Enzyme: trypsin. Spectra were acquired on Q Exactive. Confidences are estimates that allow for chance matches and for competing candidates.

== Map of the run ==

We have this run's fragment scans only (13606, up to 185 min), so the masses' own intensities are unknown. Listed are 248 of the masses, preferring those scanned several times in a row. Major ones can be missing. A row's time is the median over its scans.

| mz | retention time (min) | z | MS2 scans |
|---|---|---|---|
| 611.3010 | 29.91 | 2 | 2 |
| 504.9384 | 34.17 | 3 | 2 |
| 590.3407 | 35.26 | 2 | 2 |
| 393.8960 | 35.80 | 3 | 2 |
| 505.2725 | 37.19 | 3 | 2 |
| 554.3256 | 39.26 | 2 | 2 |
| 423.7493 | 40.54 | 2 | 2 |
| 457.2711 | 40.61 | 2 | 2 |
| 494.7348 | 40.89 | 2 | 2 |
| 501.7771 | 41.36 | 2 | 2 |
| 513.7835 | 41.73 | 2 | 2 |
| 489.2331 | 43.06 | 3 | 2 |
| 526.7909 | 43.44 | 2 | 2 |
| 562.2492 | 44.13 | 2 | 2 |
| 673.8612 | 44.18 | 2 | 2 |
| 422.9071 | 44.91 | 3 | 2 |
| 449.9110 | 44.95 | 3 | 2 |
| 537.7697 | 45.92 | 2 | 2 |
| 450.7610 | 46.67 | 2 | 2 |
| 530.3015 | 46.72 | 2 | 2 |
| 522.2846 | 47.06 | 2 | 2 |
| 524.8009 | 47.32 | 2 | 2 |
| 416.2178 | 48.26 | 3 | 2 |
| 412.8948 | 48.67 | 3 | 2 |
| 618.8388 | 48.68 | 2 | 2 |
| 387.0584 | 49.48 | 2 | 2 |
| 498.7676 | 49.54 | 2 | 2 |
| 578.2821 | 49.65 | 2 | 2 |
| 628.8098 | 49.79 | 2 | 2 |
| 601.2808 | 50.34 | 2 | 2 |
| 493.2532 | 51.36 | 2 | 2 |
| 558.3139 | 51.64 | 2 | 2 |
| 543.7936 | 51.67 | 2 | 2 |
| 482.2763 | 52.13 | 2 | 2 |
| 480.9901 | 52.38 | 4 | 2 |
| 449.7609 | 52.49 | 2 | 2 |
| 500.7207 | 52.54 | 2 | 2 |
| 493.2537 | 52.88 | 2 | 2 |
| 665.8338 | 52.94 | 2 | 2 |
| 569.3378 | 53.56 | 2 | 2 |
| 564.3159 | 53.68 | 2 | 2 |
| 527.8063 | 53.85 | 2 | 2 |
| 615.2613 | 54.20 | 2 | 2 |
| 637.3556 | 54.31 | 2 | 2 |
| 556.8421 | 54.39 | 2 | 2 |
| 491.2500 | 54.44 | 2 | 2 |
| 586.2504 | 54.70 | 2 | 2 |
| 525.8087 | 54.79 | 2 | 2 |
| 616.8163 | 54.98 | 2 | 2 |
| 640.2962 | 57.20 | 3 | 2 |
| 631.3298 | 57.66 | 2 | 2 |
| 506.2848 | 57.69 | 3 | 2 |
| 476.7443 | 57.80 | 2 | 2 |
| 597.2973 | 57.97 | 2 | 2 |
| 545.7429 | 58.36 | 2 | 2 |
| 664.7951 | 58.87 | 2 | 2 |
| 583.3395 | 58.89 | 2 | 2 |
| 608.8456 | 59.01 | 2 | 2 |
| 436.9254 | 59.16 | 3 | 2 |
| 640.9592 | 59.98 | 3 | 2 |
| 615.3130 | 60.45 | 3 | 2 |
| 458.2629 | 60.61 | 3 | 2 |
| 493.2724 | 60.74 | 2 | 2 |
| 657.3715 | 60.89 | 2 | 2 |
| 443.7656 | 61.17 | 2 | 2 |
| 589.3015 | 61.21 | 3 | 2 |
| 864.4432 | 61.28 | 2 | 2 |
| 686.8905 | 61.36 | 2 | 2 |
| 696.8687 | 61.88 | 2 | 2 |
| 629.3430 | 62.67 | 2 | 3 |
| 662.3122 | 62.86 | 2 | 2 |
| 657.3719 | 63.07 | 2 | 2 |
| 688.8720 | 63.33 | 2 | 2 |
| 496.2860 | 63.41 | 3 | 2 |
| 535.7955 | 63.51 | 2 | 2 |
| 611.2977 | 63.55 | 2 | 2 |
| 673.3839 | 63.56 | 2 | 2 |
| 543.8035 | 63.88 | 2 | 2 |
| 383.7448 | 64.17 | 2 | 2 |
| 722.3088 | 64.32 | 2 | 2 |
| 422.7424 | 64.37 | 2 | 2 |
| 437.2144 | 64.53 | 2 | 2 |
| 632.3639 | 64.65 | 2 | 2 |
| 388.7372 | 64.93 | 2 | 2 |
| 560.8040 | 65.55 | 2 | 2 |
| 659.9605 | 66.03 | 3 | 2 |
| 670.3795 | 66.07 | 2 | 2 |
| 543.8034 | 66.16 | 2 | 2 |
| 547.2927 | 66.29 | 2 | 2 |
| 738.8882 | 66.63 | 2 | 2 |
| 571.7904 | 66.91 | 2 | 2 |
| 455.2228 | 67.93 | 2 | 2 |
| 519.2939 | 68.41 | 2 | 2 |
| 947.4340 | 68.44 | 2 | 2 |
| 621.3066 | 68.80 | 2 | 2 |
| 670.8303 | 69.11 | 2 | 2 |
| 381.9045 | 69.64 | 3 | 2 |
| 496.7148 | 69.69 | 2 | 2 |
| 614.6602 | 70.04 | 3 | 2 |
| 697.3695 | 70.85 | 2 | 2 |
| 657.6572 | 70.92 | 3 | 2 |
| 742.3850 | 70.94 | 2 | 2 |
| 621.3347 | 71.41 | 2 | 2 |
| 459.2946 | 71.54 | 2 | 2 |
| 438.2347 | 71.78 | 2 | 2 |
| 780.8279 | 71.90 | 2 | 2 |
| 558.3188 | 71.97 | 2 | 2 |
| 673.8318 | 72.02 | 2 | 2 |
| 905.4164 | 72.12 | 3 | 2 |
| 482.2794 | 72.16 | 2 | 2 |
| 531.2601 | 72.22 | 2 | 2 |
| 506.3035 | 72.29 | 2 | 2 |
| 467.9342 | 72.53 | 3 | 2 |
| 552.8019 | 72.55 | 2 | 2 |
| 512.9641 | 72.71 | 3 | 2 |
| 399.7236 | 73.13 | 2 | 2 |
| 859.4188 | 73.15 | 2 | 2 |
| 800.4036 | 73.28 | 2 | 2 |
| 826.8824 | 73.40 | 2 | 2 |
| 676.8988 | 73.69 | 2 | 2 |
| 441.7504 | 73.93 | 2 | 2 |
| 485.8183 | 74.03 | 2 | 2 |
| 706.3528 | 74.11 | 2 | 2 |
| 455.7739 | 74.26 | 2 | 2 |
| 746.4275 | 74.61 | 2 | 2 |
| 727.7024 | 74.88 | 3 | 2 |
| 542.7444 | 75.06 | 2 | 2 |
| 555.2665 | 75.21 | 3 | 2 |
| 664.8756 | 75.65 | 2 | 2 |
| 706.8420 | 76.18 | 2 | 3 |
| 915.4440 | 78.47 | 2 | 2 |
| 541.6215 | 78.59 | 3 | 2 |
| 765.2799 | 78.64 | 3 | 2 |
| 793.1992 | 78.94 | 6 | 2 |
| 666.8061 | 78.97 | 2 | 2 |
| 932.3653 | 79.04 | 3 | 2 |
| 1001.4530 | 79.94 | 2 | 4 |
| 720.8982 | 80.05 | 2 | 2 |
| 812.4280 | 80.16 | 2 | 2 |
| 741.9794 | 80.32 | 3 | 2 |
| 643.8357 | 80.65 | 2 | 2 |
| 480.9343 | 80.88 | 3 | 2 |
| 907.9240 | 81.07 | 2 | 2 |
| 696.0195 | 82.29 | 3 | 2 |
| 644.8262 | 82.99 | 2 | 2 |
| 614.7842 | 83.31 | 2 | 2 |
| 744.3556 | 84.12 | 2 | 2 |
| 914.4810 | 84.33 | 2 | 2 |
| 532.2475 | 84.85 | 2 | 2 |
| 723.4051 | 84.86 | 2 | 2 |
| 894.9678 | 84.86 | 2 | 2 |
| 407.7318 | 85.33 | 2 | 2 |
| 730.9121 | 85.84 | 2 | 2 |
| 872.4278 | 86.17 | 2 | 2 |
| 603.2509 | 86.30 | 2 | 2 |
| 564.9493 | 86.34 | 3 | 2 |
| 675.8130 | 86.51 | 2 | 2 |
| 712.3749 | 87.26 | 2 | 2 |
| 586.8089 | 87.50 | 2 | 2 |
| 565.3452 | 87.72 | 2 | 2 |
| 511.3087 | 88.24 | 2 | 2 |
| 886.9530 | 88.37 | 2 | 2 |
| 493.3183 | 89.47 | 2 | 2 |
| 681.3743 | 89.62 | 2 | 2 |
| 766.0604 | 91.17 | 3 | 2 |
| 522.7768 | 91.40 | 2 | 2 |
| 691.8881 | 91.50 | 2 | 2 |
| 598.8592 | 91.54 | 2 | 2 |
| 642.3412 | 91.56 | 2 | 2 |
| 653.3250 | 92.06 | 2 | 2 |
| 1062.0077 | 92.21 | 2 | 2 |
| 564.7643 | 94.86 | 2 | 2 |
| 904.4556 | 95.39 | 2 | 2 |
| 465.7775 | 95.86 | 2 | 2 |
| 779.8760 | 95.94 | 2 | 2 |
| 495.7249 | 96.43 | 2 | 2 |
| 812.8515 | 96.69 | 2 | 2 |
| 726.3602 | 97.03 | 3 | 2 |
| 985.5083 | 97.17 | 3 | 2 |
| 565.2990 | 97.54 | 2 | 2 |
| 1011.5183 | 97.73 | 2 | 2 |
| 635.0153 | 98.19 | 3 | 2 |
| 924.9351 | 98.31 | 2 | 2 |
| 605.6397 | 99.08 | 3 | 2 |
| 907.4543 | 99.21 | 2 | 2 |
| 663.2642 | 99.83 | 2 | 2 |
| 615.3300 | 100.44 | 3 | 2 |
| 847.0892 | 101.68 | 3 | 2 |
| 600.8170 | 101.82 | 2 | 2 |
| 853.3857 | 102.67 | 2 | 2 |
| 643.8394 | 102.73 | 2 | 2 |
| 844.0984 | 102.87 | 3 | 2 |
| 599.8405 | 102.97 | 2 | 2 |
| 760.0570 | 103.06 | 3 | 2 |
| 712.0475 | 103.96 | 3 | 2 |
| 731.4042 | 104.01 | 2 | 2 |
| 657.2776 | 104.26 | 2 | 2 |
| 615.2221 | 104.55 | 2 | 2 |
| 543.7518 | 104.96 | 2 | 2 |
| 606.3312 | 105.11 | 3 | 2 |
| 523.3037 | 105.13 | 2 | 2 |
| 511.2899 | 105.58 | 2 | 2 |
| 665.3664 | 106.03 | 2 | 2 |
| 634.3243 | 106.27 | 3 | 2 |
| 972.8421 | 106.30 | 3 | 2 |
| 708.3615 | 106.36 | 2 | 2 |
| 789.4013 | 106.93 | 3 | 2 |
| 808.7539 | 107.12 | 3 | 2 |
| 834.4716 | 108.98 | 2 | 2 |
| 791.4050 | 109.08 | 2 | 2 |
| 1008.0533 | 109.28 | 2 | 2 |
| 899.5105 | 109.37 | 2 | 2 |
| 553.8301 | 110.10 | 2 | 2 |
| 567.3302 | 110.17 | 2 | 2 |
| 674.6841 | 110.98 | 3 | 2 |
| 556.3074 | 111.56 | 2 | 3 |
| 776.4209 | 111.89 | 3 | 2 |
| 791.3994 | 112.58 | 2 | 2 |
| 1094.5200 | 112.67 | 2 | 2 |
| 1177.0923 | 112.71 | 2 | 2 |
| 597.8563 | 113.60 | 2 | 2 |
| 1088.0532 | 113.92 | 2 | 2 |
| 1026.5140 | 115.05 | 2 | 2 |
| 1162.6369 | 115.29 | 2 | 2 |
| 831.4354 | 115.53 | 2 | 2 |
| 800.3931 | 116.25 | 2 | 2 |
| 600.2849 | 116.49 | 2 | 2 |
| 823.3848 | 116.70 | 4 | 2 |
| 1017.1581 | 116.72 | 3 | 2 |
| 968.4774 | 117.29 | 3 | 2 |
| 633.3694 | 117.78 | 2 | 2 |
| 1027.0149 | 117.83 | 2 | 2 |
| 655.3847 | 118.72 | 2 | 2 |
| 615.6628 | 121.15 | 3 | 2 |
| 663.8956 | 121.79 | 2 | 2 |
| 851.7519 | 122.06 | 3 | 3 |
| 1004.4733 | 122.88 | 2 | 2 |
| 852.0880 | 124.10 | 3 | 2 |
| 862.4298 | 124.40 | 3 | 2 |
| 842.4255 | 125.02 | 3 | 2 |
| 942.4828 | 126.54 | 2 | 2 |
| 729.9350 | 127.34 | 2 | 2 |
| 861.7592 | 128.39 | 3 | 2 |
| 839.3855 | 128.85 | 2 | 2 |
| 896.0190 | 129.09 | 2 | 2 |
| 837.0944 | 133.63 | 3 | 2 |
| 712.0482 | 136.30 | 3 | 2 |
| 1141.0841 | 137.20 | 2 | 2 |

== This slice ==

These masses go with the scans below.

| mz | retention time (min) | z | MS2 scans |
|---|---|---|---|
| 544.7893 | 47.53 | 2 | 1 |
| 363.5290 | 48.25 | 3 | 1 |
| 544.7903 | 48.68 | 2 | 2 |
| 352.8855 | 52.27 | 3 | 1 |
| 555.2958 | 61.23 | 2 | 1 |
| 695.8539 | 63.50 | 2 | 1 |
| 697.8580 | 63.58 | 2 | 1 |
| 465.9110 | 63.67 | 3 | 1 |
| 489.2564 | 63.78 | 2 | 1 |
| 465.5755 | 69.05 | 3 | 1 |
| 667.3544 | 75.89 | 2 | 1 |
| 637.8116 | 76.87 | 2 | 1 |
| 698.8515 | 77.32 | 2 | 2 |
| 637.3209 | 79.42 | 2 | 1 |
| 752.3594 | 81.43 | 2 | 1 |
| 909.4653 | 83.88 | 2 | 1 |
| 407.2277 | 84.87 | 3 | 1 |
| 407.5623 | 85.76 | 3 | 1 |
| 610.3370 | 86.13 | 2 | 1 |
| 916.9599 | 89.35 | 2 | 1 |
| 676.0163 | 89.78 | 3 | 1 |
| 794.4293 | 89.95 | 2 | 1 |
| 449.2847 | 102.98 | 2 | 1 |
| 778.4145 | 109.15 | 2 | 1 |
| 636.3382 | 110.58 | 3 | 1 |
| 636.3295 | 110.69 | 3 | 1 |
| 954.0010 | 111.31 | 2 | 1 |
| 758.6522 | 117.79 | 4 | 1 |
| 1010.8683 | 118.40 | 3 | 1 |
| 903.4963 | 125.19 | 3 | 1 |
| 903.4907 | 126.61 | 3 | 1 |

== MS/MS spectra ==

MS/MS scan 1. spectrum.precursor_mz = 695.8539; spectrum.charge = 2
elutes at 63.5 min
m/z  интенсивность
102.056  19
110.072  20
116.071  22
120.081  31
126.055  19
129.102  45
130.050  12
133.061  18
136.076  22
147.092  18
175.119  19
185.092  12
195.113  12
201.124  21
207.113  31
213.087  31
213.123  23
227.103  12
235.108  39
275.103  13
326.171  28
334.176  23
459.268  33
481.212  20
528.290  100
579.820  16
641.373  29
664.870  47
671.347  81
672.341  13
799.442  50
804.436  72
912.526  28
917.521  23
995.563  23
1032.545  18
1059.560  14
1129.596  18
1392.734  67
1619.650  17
Top hit: SSSPDIYIPQAGR
Conf.: 99%
Peak annotations: 175.119: y1, 528.290: y5, 641.373: y6, 804.436: y7, 917.521: y8, 459.268: y8^2, 1032.545: y9, 1129.596: y10, 326.171: PDI internal, 136.076: imm(Y)

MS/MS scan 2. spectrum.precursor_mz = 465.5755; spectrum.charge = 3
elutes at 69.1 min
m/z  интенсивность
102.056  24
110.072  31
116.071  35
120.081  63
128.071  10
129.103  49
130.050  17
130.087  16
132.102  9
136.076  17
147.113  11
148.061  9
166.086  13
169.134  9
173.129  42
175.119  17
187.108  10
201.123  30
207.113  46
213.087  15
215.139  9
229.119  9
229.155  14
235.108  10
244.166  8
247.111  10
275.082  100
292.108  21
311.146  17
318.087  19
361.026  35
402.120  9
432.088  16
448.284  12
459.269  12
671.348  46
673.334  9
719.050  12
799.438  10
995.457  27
Top hit: SLVVHADPDDLGR as its M+1 isotope
Conf.: 25%
Peak annotations: 175.119: y1, 995.457: y9, 201.123: b2, 173.129: a2, 110.072: imm(H)

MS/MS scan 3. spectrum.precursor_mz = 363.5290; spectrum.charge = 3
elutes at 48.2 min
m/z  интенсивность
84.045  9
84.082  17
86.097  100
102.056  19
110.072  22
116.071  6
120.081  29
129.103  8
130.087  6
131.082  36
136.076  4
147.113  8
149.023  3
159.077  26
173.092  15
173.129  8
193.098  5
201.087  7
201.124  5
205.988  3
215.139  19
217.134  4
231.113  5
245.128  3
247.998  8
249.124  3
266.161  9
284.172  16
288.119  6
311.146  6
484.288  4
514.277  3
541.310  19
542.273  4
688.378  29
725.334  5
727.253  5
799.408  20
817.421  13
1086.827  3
Top hit: LSAEFGSLHK
Conf.: 99%
Peak annotations: 147.113: y1, 284.172: y2, 484.288: y4, 541.310: y5, 688.378: y6, 817.421: y7, 201.124: b2, 129.103: y1-H2O, 130.087: y1-NH3, 266.161: y2-H2O, 799.408: y7-H2O, 173.129: a2, 131.082: SA-CO internal, 159.077: SA internal, 173.092: AE-CO internal, 201.087: AE internal, 288.119: SAE internal, 84.045: imm(E-H2O), 84.082: imm(K-NH3), 86.097: imm(L/I), 102.056: imm(E), 110.072: imm(H), 120.081: imm(F)

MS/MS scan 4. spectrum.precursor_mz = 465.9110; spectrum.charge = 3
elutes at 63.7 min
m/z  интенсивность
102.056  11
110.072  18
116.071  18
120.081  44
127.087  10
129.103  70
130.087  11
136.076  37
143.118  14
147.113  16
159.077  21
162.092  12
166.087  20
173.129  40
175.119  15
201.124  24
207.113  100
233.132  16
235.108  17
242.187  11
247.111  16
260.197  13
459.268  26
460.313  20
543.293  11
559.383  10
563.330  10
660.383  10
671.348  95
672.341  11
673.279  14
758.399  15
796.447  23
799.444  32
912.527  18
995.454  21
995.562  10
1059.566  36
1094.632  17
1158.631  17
Top hit: SLVVHADPDDLGR as its M+2 isotope
Conf.: 45%
Peak annotations: 175.119: y1, 672.341: y6, 995.454: y9, 201.124: b2, 173.129: a2, 110.072: imm(H)

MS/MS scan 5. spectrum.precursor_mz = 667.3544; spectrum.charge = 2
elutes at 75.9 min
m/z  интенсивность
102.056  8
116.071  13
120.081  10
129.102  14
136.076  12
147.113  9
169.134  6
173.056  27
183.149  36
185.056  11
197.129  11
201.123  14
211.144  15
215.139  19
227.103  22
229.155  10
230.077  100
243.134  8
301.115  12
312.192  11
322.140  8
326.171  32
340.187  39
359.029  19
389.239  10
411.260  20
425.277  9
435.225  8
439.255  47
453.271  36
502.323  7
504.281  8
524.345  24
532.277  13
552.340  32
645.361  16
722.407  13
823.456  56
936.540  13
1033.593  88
Top hit: DGGAPITGYIIEK
Conf.: 99%
Peak annotations: 147.113: y1, 389.239: y3, 502.323: y4, 722.407: y6, 823.456: y7, 936.540: y8, 1033.593: y9, 173.056: b2, 230.077: b3, 301.115: b4, 129.102: y1-H2O, 183.149: PI-CO internal, 197.129: IT-H2O internal, 211.144: PI internal, 215.139: IT internal, 243.134: IE internal, 312.192: PIT internal, 322.140: TGY internal, 435.225: ITGY internal, 532.277: PITGY internal, 645.361: PITGYI internal, 102.056: imm(E), 136.076: imm(Y)

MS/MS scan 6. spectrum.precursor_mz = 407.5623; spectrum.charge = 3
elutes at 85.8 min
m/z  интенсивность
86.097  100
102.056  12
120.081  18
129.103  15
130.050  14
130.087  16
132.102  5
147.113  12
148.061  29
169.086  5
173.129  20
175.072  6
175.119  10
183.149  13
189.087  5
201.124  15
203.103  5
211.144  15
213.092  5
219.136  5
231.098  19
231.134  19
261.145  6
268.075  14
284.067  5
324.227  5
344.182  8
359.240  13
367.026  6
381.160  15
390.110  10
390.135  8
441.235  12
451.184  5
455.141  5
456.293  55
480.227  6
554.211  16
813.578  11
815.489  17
Top hit: TVTSFDLPALR as its M+1 isotope
Conf.: 75%
Peak annotations: 175.119: y1, 359.240: y3, 456.293: y4, 201.124: b2, 173.129: a2, 451.184: TSFD internal, 86.097: imm(L/I), 120.081: imm(F)

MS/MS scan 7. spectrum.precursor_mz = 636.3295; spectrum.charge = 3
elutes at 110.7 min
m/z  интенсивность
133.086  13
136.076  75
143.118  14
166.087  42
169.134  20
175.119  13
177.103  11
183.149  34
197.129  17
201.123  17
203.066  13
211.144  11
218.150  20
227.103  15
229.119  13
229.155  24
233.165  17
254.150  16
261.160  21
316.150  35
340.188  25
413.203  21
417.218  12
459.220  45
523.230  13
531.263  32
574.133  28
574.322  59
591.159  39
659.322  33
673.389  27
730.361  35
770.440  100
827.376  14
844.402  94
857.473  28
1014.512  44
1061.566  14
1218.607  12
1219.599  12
Top hit: SDLFLLGFGINAQNNQR
Conf.: 99%
Peak annotations: 175.119: y1, 417.218: y3, 531.263: y4, 659.322: y5, 730.361: y6, 844.402: y7, 1014.512: y9, 1218.607: y11, 203.066: b2, 316.150: b3, 827.376: y7-NH3, 1219.599: y11+i

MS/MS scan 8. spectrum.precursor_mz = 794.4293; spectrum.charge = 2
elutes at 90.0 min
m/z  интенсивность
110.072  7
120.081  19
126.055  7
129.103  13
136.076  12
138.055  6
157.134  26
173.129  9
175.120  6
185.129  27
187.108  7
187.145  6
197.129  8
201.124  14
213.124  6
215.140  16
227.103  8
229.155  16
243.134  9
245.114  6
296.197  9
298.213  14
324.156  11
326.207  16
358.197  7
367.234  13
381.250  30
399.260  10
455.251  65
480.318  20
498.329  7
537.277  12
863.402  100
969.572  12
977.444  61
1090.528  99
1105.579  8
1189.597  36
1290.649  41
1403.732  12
Top hit: AILTVLNPNDRNTF
Conf.: 99%
Peak annotations: 537.277: y4, 863.402: y7, 977.444: y8, 1090.528: y9, 1189.597: y10, 1290.649: y11, 1403.732: y12, 185.129: b2, 298.213: b3, 399.260: b4, 498.329: b5, 381.250: b4-H2O, 480.318: b5-H2O, 157.134: a2, 173.129: TV-CO internal, 187.145: LT-CO internal, 197.129: LT-H2O internal, 201.124: TV internal, 215.140: LT internal, 120.081: imm(F)

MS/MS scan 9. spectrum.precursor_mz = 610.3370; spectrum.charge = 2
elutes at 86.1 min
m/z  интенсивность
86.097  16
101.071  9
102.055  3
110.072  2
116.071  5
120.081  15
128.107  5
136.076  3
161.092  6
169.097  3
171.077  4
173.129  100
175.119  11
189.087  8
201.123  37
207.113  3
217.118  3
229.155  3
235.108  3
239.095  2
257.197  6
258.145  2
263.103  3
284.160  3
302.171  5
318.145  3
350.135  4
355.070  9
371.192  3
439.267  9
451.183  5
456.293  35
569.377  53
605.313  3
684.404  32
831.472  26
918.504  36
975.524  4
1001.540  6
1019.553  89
Top hit: TVTSFDLPALR
Conf.: 99%
Peak annotations: 175.119: y1, 456.293: y4, 569.377: y5, 684.404: y6, 831.472: y7, 918.504: y8, 1019.553: y9, 201.123: b2, 302.171: b3, 439.267: y4-NH3, 1001.540: y9-H2O, 284.160: b3-H2O, 371.192: b4-H2O, 173.129: a2, 161.092: TS-CO internal, 169.097: PA internal, 171.077: TS-H2O internal, 189.087: TS internal, 207.113: SF-CO internal, 235.108: SF internal, 263.103: FD internal, 350.135: SFD internal, 451.183: TSFD internal, 86.097: imm(L/I), 120.081: imm(F)

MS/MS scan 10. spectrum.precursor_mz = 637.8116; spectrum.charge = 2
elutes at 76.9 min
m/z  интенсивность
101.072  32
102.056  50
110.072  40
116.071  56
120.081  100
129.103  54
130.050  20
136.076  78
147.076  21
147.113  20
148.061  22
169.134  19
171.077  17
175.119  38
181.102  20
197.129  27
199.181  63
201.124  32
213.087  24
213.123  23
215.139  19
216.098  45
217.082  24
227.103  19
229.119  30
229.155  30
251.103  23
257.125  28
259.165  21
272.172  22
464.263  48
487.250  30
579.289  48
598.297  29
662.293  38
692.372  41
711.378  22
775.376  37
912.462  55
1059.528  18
Top hit: TNFGYIN(deam)AAFR
Conf.: 99%
Peak annotations: 175.119: y1, 464.263: y4, 579.289: y5, 692.372: y6, 912.462: y8, 1059.528: y9, 216.098: b2, 120.081: imm(F), 136.076: imm(Y)

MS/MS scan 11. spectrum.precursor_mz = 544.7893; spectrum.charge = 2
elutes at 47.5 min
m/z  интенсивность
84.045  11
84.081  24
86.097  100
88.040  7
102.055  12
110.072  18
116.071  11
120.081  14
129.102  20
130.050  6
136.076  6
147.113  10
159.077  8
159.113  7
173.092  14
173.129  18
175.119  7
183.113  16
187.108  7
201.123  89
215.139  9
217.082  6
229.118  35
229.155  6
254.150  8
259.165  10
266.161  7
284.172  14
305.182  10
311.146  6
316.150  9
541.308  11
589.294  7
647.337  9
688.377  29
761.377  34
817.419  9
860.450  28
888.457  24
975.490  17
The same neutral mass as scan 3, in a different charge state. Recurring here: scan 3's b2, y1, y2, y5, y6 and y7.
Top hit: LSAEFGSLHK
Conf.: 99%
Peak annotations: 147.113: y1, 284.172: y2, 541.308: y5, 688.377: y6, 817.419: y7, 888.457: y8, 975.490: y9, 201.123: b2, 129.102: y1-H2O, 266.161: y2-H2O, 183.113: b2-H2O, 254.150: b3-H2O, 173.129: a2, 159.077: SA internal, 84.045: imm(E-H2O), 84.081: imm(K-NH3), 86.097: imm(L/I), 102.055: imm(E), 110.072: imm(H), 120.081: imm(F)

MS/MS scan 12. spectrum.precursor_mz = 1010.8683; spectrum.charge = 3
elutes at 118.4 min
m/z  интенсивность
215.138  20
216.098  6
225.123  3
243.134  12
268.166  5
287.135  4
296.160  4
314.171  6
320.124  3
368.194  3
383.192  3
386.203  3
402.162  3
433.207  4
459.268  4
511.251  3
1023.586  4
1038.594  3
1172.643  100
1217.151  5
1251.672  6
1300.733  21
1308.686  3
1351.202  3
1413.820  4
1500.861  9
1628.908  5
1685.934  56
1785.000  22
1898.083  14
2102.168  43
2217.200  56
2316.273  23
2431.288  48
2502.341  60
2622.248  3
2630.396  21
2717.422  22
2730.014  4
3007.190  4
Top hit: ELASQADVDGFLVGGASLKPEFVQIVNAR
Conf.: 99%
Peak annotations: 459.268: y4, 1172.643: y10, 1300.733: y11, 1413.820: y12, 1500.861: y13, 1628.908: y15, 1685.934: y16, 1785.000: y17, 1898.083: y18, 2102.168: y20, 2217.200: y21, 2316.273: y22, 2431.288: y23, 2502.341: y24, 1251.672: y24^2, 2630.396: y25, 2717.422: y26, 243.134: b2, 314.171: b3, 225.123: b2-H2O, 296.160: b3-H2O, 383.192: b4-H2O, 511.251: b5-H2O, 215.138: a2, 216.098: SQ internal, 287.135: ASQ internal, 320.124: DGF internal, 402.162: SQAD internal, 433.207: DGFL internal

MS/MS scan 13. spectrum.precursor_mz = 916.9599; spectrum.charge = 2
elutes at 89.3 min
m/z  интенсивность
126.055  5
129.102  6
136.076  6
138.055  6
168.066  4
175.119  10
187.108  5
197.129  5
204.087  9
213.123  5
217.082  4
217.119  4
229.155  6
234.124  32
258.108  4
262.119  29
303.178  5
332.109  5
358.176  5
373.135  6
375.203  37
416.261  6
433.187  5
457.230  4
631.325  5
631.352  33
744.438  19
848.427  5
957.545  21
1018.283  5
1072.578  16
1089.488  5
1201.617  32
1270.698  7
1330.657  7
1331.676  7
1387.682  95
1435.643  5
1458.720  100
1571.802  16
Top hit: NFLAGEEDNVISQIQR
Conf.: 99%
Peak annotations: 175.119: y1, 303.178: y2, 416.261: y3, 631.352: y5, 744.438: y6, 957.545: y8, 1072.578: y9, 1201.617: y10, 1330.657: y11, 1387.682: y12, 1458.720: y13, 1571.802: y14, 262.119: b2, 375.203: b3, 1089.488: b10, 358.176: b3-NH3, 234.124: a2, 258.108: AGE internal

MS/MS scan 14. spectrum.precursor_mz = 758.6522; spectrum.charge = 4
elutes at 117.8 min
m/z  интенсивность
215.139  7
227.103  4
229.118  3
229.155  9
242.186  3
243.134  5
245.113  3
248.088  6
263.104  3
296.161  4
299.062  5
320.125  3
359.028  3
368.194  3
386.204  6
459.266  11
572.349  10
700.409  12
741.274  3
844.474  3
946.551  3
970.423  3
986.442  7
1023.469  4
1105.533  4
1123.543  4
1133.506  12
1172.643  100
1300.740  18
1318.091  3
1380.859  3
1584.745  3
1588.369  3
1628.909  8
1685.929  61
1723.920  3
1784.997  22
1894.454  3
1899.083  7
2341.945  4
Top hit: ELASQADVDGFLVGGASLKPEFVQIVNAR as its M+1 isotope
Conf.: 90%
Peak annotations: 459.266: y4, 572.349: y5, 700.409: y6, 946.551: y8, 1172.643: y10, 1300.740: y11, 1628.909: y15, 1685.929: y16, 1784.997: y17, 243.134: b2, 986.442: b10, 1133.506: b11, 296.161: b3-H2O, 215.139: a2, 227.103: PE internal, 242.186: LK internal, 320.125: DGF internal

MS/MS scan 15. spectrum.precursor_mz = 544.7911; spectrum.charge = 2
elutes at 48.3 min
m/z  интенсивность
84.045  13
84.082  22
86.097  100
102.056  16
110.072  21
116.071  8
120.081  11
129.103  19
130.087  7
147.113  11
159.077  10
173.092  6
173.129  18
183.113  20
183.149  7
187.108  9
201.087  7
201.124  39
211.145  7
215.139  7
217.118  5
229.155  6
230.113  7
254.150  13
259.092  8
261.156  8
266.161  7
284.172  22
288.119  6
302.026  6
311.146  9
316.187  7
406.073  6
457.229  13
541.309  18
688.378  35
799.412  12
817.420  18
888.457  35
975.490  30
The same neutral mass as scan 3, at another charge and at about the same time. Shared peaks include that scan's b2, y1, y2, y5, y6 and y7.
Top hit: LSAEFGSLHK
Conf.: 99%
Peak annotations: 147.113: y1, 284.172: y2, 541.309: y5, 688.378: y6, 817.420: y7, 888.457: y8, 975.490: y9, 201.124: b2, 129.103: y1-H2O, 130.087: y1-NH3, 266.161: y2-H2O, 799.412: y7-H2O, 183.113: b2-H2O, 254.150: b3-H2O, 173.129: a2, 159.077: SA internal, 173.092: AE-CO internal, 201.087: AE internal, 288.119: SAE internal, 84.045: imm(E-H2O), 84.082: imm(K-NH3), 86.097: imm(L/I), 102.056: imm(E), 110.072: imm(H), 120.081: imm(F)

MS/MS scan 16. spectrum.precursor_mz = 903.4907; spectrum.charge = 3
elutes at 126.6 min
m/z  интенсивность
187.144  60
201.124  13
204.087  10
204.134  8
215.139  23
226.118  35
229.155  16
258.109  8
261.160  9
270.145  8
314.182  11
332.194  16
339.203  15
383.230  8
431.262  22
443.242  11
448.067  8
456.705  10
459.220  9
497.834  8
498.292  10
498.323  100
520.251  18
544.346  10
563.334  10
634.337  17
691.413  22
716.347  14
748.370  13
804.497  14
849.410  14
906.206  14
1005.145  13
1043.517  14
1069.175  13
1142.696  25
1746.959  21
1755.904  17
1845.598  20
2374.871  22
Top hit: TIDPN(deam)GLHIPSFSPSPQLIFIVQGK as its M+2 isotope
Conf.: 90%
Peak annotations: 204.134: y2, 332.194: y3, 431.262: y4, 544.346: y5, 691.413: y6, 804.497: y7, 1142.696: y10, 215.139: b2, 849.410: b8, 314.182: y3-H2O, 563.334: y10-NH3^2, 187.144: a2, 339.203: PQL internal, 520.251: PN(deam)GLH internal

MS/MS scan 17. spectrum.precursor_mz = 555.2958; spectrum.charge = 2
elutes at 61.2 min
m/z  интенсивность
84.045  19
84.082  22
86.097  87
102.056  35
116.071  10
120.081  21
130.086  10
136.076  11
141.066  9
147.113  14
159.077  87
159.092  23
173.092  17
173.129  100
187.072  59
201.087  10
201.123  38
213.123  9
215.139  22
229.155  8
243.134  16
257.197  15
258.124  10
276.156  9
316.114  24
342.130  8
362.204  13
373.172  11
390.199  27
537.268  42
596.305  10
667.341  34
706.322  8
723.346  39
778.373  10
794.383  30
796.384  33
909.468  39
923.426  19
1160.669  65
Top hit: SILEASFNTK
Conf.: 99%
Peak annotations: 147.113: y1, 362.204: y3, 596.305: y5, 667.341: y6, 796.384: y7, 909.468: y8, 201.123: b2, 130.086: y1-NH3, 778.373: y7-H2O, 173.129: a2, 84.045: imm(E-H2O), 84.082: imm(K-NH3), 86.097: imm(L/I), 102.056: imm(E), 120.081: imm(F)

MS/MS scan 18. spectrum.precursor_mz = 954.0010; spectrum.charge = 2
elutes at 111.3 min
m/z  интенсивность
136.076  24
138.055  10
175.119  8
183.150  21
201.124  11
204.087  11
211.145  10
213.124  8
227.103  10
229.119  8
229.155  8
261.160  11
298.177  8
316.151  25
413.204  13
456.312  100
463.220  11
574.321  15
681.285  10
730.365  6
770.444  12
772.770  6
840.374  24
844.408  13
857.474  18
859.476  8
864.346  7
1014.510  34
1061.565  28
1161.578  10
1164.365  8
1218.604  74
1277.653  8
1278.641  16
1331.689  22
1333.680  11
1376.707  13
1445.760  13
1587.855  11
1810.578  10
Same neutral mass as scan 7, at another charge. Shared peaks include scan 7's b3, y1, y6, y7, y9 and y11.
Top hit: SDLFLLGFGINAQNNQR
Conf.: 90%
Peak annotations: 175.119: y1, 730.365: y6, 844.408: y7, 1014.510: y9, 1161.578: y10, 1218.604: y11, 1331.689: y12, 316.151: b3, 463.220: b4, 1376.707: b13

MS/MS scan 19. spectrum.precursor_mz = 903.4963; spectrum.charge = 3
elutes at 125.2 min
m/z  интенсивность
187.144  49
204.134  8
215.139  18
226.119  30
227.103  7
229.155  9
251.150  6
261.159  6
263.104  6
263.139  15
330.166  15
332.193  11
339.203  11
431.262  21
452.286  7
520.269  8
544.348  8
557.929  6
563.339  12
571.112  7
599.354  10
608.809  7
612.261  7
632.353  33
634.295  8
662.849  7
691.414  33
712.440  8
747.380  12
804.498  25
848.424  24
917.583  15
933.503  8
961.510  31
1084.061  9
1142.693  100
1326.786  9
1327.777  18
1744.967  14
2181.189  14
Top hit: TIDPNGLHIPSFSPSPQLIFIVQGK as its M+3 isotope
Conf.: 99%
Peak annotations: 204.134: y2, 332.193: y3, 431.262: y4, 544.348: y5, 691.414: y6, 804.498: y7, 917.583: y8, 1142.693: y10, 1326.786: y12, 1744.967: y16, 215.139: b2, 330.166: b3, 848.424: b8, 961.510: b9, 563.339: y10-NH3^2, 187.144: a2, 226.119: PQ internal, 251.150: LH internal, 261.159: IF internal, 339.203: PQL internal, 452.286: PQLI internal, 599.354: PQLIF internal, 632.353: PNGLHI internal, 712.440: PQLIFI internal

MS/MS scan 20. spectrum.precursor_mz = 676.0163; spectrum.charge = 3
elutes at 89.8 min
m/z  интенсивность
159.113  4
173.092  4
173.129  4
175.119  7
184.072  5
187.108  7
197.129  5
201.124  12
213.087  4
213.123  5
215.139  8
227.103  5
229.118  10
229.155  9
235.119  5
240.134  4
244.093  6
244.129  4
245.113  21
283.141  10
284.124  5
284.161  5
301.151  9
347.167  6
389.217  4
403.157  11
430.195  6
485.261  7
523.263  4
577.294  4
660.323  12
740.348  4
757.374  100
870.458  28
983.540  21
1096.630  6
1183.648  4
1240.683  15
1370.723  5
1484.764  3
Top hit: NSVEINEGSLLLPHFNSR
Conf.: 99%
Peak annotations: 175.119: y1, 523.263: y4, 660.323: y5, 757.374: y6, 870.458: y7, 983.540: y8, 1096.630: y9, 1183.648: y10, 1240.683: y11, 301.151: b3, 430.195: b4, 740.348: y6-NH3, 184.072: b2-H2O, 283.141: b3-H2O, 284.124: b3-NH3, 159.113: SV-CO internal, 173.129: SL-CO internal, 187.108: SV internal, 201.124: SL internal, 229.118: VE internal, 235.119: PH internal, 244.093: NE internal

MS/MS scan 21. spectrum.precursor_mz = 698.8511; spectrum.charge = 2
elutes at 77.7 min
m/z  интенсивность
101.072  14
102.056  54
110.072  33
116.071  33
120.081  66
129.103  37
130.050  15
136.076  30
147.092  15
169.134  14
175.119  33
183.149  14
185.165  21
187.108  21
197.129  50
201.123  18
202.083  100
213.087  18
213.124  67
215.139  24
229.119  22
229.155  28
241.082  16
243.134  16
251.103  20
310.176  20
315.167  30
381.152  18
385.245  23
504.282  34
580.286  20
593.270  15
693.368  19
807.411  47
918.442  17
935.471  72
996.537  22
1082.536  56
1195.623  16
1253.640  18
Top hit: SNLFQNLQNYR
Conf.: 99%
Peak annotations: 175.119: y1, 580.286: y4, 693.368: y5, 807.411: y6, 935.471: y7, 1082.536: y8, 1195.623: y9, 202.083: b2, 315.167: b3, 918.442: y7-NH3, 101.072: imm(Q), 120.081: imm(F), 136.076: imm(Y)

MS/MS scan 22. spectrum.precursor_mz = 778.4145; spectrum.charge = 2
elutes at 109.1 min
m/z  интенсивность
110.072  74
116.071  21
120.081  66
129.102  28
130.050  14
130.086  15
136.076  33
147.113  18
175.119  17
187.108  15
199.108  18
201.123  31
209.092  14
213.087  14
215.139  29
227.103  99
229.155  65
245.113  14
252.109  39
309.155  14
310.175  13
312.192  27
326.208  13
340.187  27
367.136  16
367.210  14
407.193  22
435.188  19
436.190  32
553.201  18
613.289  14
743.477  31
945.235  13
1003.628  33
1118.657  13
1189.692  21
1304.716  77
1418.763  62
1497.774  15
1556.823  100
Top hit: HNDADFILVVLSGR
Conf.: 99%
Peak annotations: 175.119: y1, 743.477: y7, 1003.628: y9, 1118.657: y10, 1189.692: y11, 1304.716: y12, 1418.763: y13, 252.109: b2, 367.136: b3, 553.201: b5, 110.072: imm(H), 120.081: imm(F)

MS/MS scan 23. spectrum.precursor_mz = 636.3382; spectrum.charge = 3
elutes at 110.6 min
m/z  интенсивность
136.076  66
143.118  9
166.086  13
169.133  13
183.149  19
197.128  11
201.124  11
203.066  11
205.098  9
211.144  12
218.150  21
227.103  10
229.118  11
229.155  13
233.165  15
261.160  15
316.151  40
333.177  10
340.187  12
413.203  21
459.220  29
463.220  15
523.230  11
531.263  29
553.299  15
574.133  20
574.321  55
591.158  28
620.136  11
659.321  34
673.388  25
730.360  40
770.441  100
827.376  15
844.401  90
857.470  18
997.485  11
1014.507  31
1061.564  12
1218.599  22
Same neutral mass as scan 18, at another charge. Shared peaks include scan 18's b3, b4, y6, y7, y9 and y11.
Top hit: SDLFLLGFGINAQNNQR
Conf.: 90%
Peak annotations: 531.263: y4, 659.321: y5, 730.360: y6, 844.401: y7, 1014.507: y9, 1218.599: y11, 203.066: b2, 316.151: b3, 463.220: b4, 827.376: y7-NH3, 997.485: y9-NH3

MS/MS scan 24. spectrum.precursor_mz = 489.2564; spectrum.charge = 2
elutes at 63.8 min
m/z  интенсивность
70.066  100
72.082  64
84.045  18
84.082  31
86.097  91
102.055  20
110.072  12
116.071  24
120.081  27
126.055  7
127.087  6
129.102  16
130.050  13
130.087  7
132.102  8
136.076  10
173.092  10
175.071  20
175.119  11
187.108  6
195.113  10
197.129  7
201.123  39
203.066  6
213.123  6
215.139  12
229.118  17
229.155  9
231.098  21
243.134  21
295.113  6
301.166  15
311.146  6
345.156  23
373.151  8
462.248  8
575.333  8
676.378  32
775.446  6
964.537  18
Top hit: DSVTLTWR
Conf.: 85%
Peak annotations: 175.119: y1, 462.248: y3, 575.333: y4, 676.378: y5, 775.446: y6, 203.066: b2, 175.071: a2, 72.082: imm(V), 86.097: imm(L/I)

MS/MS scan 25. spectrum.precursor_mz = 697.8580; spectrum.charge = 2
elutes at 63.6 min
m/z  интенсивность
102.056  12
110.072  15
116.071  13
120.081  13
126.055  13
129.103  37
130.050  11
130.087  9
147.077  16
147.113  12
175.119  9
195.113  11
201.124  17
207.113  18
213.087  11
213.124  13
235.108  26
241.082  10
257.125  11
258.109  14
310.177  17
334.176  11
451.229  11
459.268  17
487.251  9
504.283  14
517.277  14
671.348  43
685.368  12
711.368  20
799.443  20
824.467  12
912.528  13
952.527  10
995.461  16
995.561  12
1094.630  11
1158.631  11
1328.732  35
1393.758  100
Top hit: SLVVHADPDDLGR as its M+1 isotope
Conf.: 30%
Peak annotations: 175.119: y1, 995.461: y9, 201.124: b2, 110.072: imm(H)

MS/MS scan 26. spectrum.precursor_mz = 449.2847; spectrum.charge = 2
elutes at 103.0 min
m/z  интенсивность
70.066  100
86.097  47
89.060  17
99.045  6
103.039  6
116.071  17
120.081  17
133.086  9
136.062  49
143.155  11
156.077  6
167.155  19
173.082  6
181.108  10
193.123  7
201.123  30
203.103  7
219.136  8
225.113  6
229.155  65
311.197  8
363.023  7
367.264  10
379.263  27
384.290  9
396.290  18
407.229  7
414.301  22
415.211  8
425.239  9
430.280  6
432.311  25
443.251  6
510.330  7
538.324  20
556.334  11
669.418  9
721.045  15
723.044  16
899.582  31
Top hit: ILSEIIPL
Conf.: 55%
Peak annotations: 229.155: y2, 443.251: b4, 556.334: b5, 669.418: b6, 425.239: b4-H2O, 538.324: b5-H2O, 70.066: imm(P), 86.097: imm(L/I)

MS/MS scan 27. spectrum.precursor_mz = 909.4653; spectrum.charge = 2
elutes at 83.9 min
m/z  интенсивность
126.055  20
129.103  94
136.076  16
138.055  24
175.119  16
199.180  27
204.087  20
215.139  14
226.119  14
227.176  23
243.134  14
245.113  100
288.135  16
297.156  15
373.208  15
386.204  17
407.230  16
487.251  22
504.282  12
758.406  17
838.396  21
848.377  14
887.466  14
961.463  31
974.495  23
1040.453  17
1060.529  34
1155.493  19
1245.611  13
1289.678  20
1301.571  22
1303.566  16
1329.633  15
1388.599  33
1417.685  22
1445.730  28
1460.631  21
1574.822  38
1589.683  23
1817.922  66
Top hit: DKADVDGFLVGGASLKPE
Conf.: 90%
Peak annotations: 245.113: y2, 373.208: y3, 758.406: y8, 1289.678: y13, 1574.822: y16, 848.377: b8, 961.463: b9, 1060.529: b10, 1245.611: b13, 1445.730: b15, 226.119: b2-H2O, 297.156: b3-H2O, 1817.922: precursor

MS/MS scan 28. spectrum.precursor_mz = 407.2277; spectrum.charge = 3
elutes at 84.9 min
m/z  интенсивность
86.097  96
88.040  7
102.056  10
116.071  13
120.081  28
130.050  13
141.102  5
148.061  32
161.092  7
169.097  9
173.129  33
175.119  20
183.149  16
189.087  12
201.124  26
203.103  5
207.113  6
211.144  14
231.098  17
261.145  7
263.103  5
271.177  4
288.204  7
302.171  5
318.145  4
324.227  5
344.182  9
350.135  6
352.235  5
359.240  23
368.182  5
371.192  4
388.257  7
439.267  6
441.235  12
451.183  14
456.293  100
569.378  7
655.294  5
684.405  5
Same neutral mass as scan 9, at another charge. The peaks in common include scan 9's b2, b3, y1, y4, y5 and y6.
Top hit: TVTSFDLPALR
Conf.: 99%
Peak annotations: 175.119: y1, 288.204: y2, 359.240: y3, 456.293: y4, 569.378: y5, 684.405: y6, 201.124: b2, 302.171: b3, 271.177: y2-NH3, 439.267: y4-NH3, 371.192: b4-H2O, 173.129: a2, 141.102: PA-CO internal, 161.092: TS-CO internal, 169.097: PA internal, 183.149: LP-CO internal, 189.087: TS internal, 211.144: LP internal, 263.103: FD internal, 350.135: SFD internal, 451.183: TSFD internal, 86.097: imm(L/I), 88.040: imm(D), 120.081: imm(F)

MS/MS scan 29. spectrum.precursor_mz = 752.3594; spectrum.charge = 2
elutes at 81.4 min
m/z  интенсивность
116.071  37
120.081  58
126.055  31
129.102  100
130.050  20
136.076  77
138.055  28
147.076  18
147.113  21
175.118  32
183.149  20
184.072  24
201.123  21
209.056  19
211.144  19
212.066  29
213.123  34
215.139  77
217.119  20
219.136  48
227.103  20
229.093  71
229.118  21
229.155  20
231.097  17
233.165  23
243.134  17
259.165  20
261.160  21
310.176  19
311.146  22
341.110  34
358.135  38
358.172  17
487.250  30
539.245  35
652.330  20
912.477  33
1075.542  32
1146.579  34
Top hit: NNEAYLFINDKY
Conf.: 99%
Peak annotations: 310.176: y2, 539.245: y4, 652.330: y5, 912.477: y7, 1075.542: y8, 1146.579: y9, 229.093: b2, 358.135: b3, 212.066: b2-NH3, 341.110: b3-NH3, 358.172: NDK internal, 120.081: imm(F), 136.076: imm(Y)

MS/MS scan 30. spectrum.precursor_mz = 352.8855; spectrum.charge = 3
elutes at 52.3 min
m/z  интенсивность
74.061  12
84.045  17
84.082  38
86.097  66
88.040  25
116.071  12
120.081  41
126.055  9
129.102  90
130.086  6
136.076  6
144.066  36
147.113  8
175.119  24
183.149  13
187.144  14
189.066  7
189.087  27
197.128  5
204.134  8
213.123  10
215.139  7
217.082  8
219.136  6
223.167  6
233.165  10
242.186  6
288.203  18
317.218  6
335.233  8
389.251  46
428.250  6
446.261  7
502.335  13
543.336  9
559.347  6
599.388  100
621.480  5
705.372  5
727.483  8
Top hit: DTLKPITIR
Conf.: 99%
Peak annotations: 175.119: y1, 288.203: y2, 389.251: y3, 502.335: y4, 599.388: y5, 727.483: y6, 217.082: b2, 88.040: a1, 189.087: a2, 187.144: TL-CO internal, 197.128: TL-H2O internal, 215.139: TL internal, 242.186: LK internal, 74.061: imm(T), 84.082: imm(K-NH3), 86.097: imm(L/I)

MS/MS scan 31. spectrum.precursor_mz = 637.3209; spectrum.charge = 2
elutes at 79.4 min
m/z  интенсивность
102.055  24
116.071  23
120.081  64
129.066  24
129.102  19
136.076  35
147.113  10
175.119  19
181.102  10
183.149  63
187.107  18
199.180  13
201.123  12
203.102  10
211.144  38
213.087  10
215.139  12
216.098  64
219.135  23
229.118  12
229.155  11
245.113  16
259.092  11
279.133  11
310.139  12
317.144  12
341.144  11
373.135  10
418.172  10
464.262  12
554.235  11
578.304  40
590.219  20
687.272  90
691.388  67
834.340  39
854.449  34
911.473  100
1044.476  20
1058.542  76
Relative to scan 10, this peptide measures about 0.98 Da lighter. Recurring here: scan 10's b2, y1 and y4. Shifted by that mass: scan 10's y5 to 578.304, y6 to 691.388, y8 to 911.473, y9 to 1058.542.
Top hit: TNFGYINAAFR
Conf.: 99%
Peak annotations: 175.119: y1, 464.262: y4, 578.304: y5, 691.388: y6, 854.449: y7, 911.473: y8, 1058.542: y9, 216.098: b2, 120.081: imm(F), 136.076: imm(Y)

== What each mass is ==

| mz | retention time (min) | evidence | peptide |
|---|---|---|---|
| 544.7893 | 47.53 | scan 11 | LSAEFGSLHK |
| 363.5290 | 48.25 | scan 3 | LSAEFGSLHK |
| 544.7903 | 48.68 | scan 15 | LSAEFGSLHK |
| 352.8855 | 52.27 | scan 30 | DTLKPITIR |
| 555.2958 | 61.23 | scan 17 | SILEASFNTK |
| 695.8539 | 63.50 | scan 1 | SSSPDIYIPQAGR |
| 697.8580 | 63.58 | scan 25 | SLVVHADPDDLGR as its M+1 isotope (only a guess) |
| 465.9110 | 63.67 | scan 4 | SLVVHADPDDLGR as its M+2 isotope (only a guess) |
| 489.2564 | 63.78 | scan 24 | DSVTLTWR |
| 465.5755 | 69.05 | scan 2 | SLVVHADPDDLGR as its M+1 isotope (only a guess) |
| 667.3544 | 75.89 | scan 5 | DGGAPITGYIIEK |
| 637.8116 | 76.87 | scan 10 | TNFGYIN(deam)AAFR |
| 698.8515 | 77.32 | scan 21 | SNLFQNLQNYR |
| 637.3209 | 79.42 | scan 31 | TNFGYINAAFR |
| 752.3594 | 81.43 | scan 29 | NNEAYLFINDKY |
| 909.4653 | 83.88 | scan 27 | DKADVDGFLVGGASLKPE |
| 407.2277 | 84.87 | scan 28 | TVTSFDLPALR |
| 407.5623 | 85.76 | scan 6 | TVTSFDLPALR as its M+1 isotope (uncertain) |
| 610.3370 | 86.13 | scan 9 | TVTSFDLPALR |
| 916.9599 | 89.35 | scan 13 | NFLAGEEDNVISQIQR |
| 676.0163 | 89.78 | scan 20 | NSVEINEGSLLLPHFNSR |
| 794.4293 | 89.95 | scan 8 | AILTVLNPNDRNTF |
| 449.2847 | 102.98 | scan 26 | ILSEIIPL (uncertain) |
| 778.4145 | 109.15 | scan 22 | HNDADFILVVLSGR |
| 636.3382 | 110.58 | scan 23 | SDLFLLGFGINAQNNQR |
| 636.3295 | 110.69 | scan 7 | SDLFLLGFGINAQNNQR |
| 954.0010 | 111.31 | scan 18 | SDLFLLGFGINAQNNQR |
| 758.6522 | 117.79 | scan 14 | ELASQADVDGFLVGGASLKPEFVQIVNAR as its M+1 isotope |
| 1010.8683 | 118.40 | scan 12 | ELASQADVDGFLVGGASLKPEFVQIVNAR |
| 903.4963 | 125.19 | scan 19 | TIDPNGLHIPSFSPSPQLIFIVQGK as its M+3 isotope |
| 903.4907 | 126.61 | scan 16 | TIDPN(deam)GLHIPSFSPSPQLIFIVQGK as its M+2 isotope |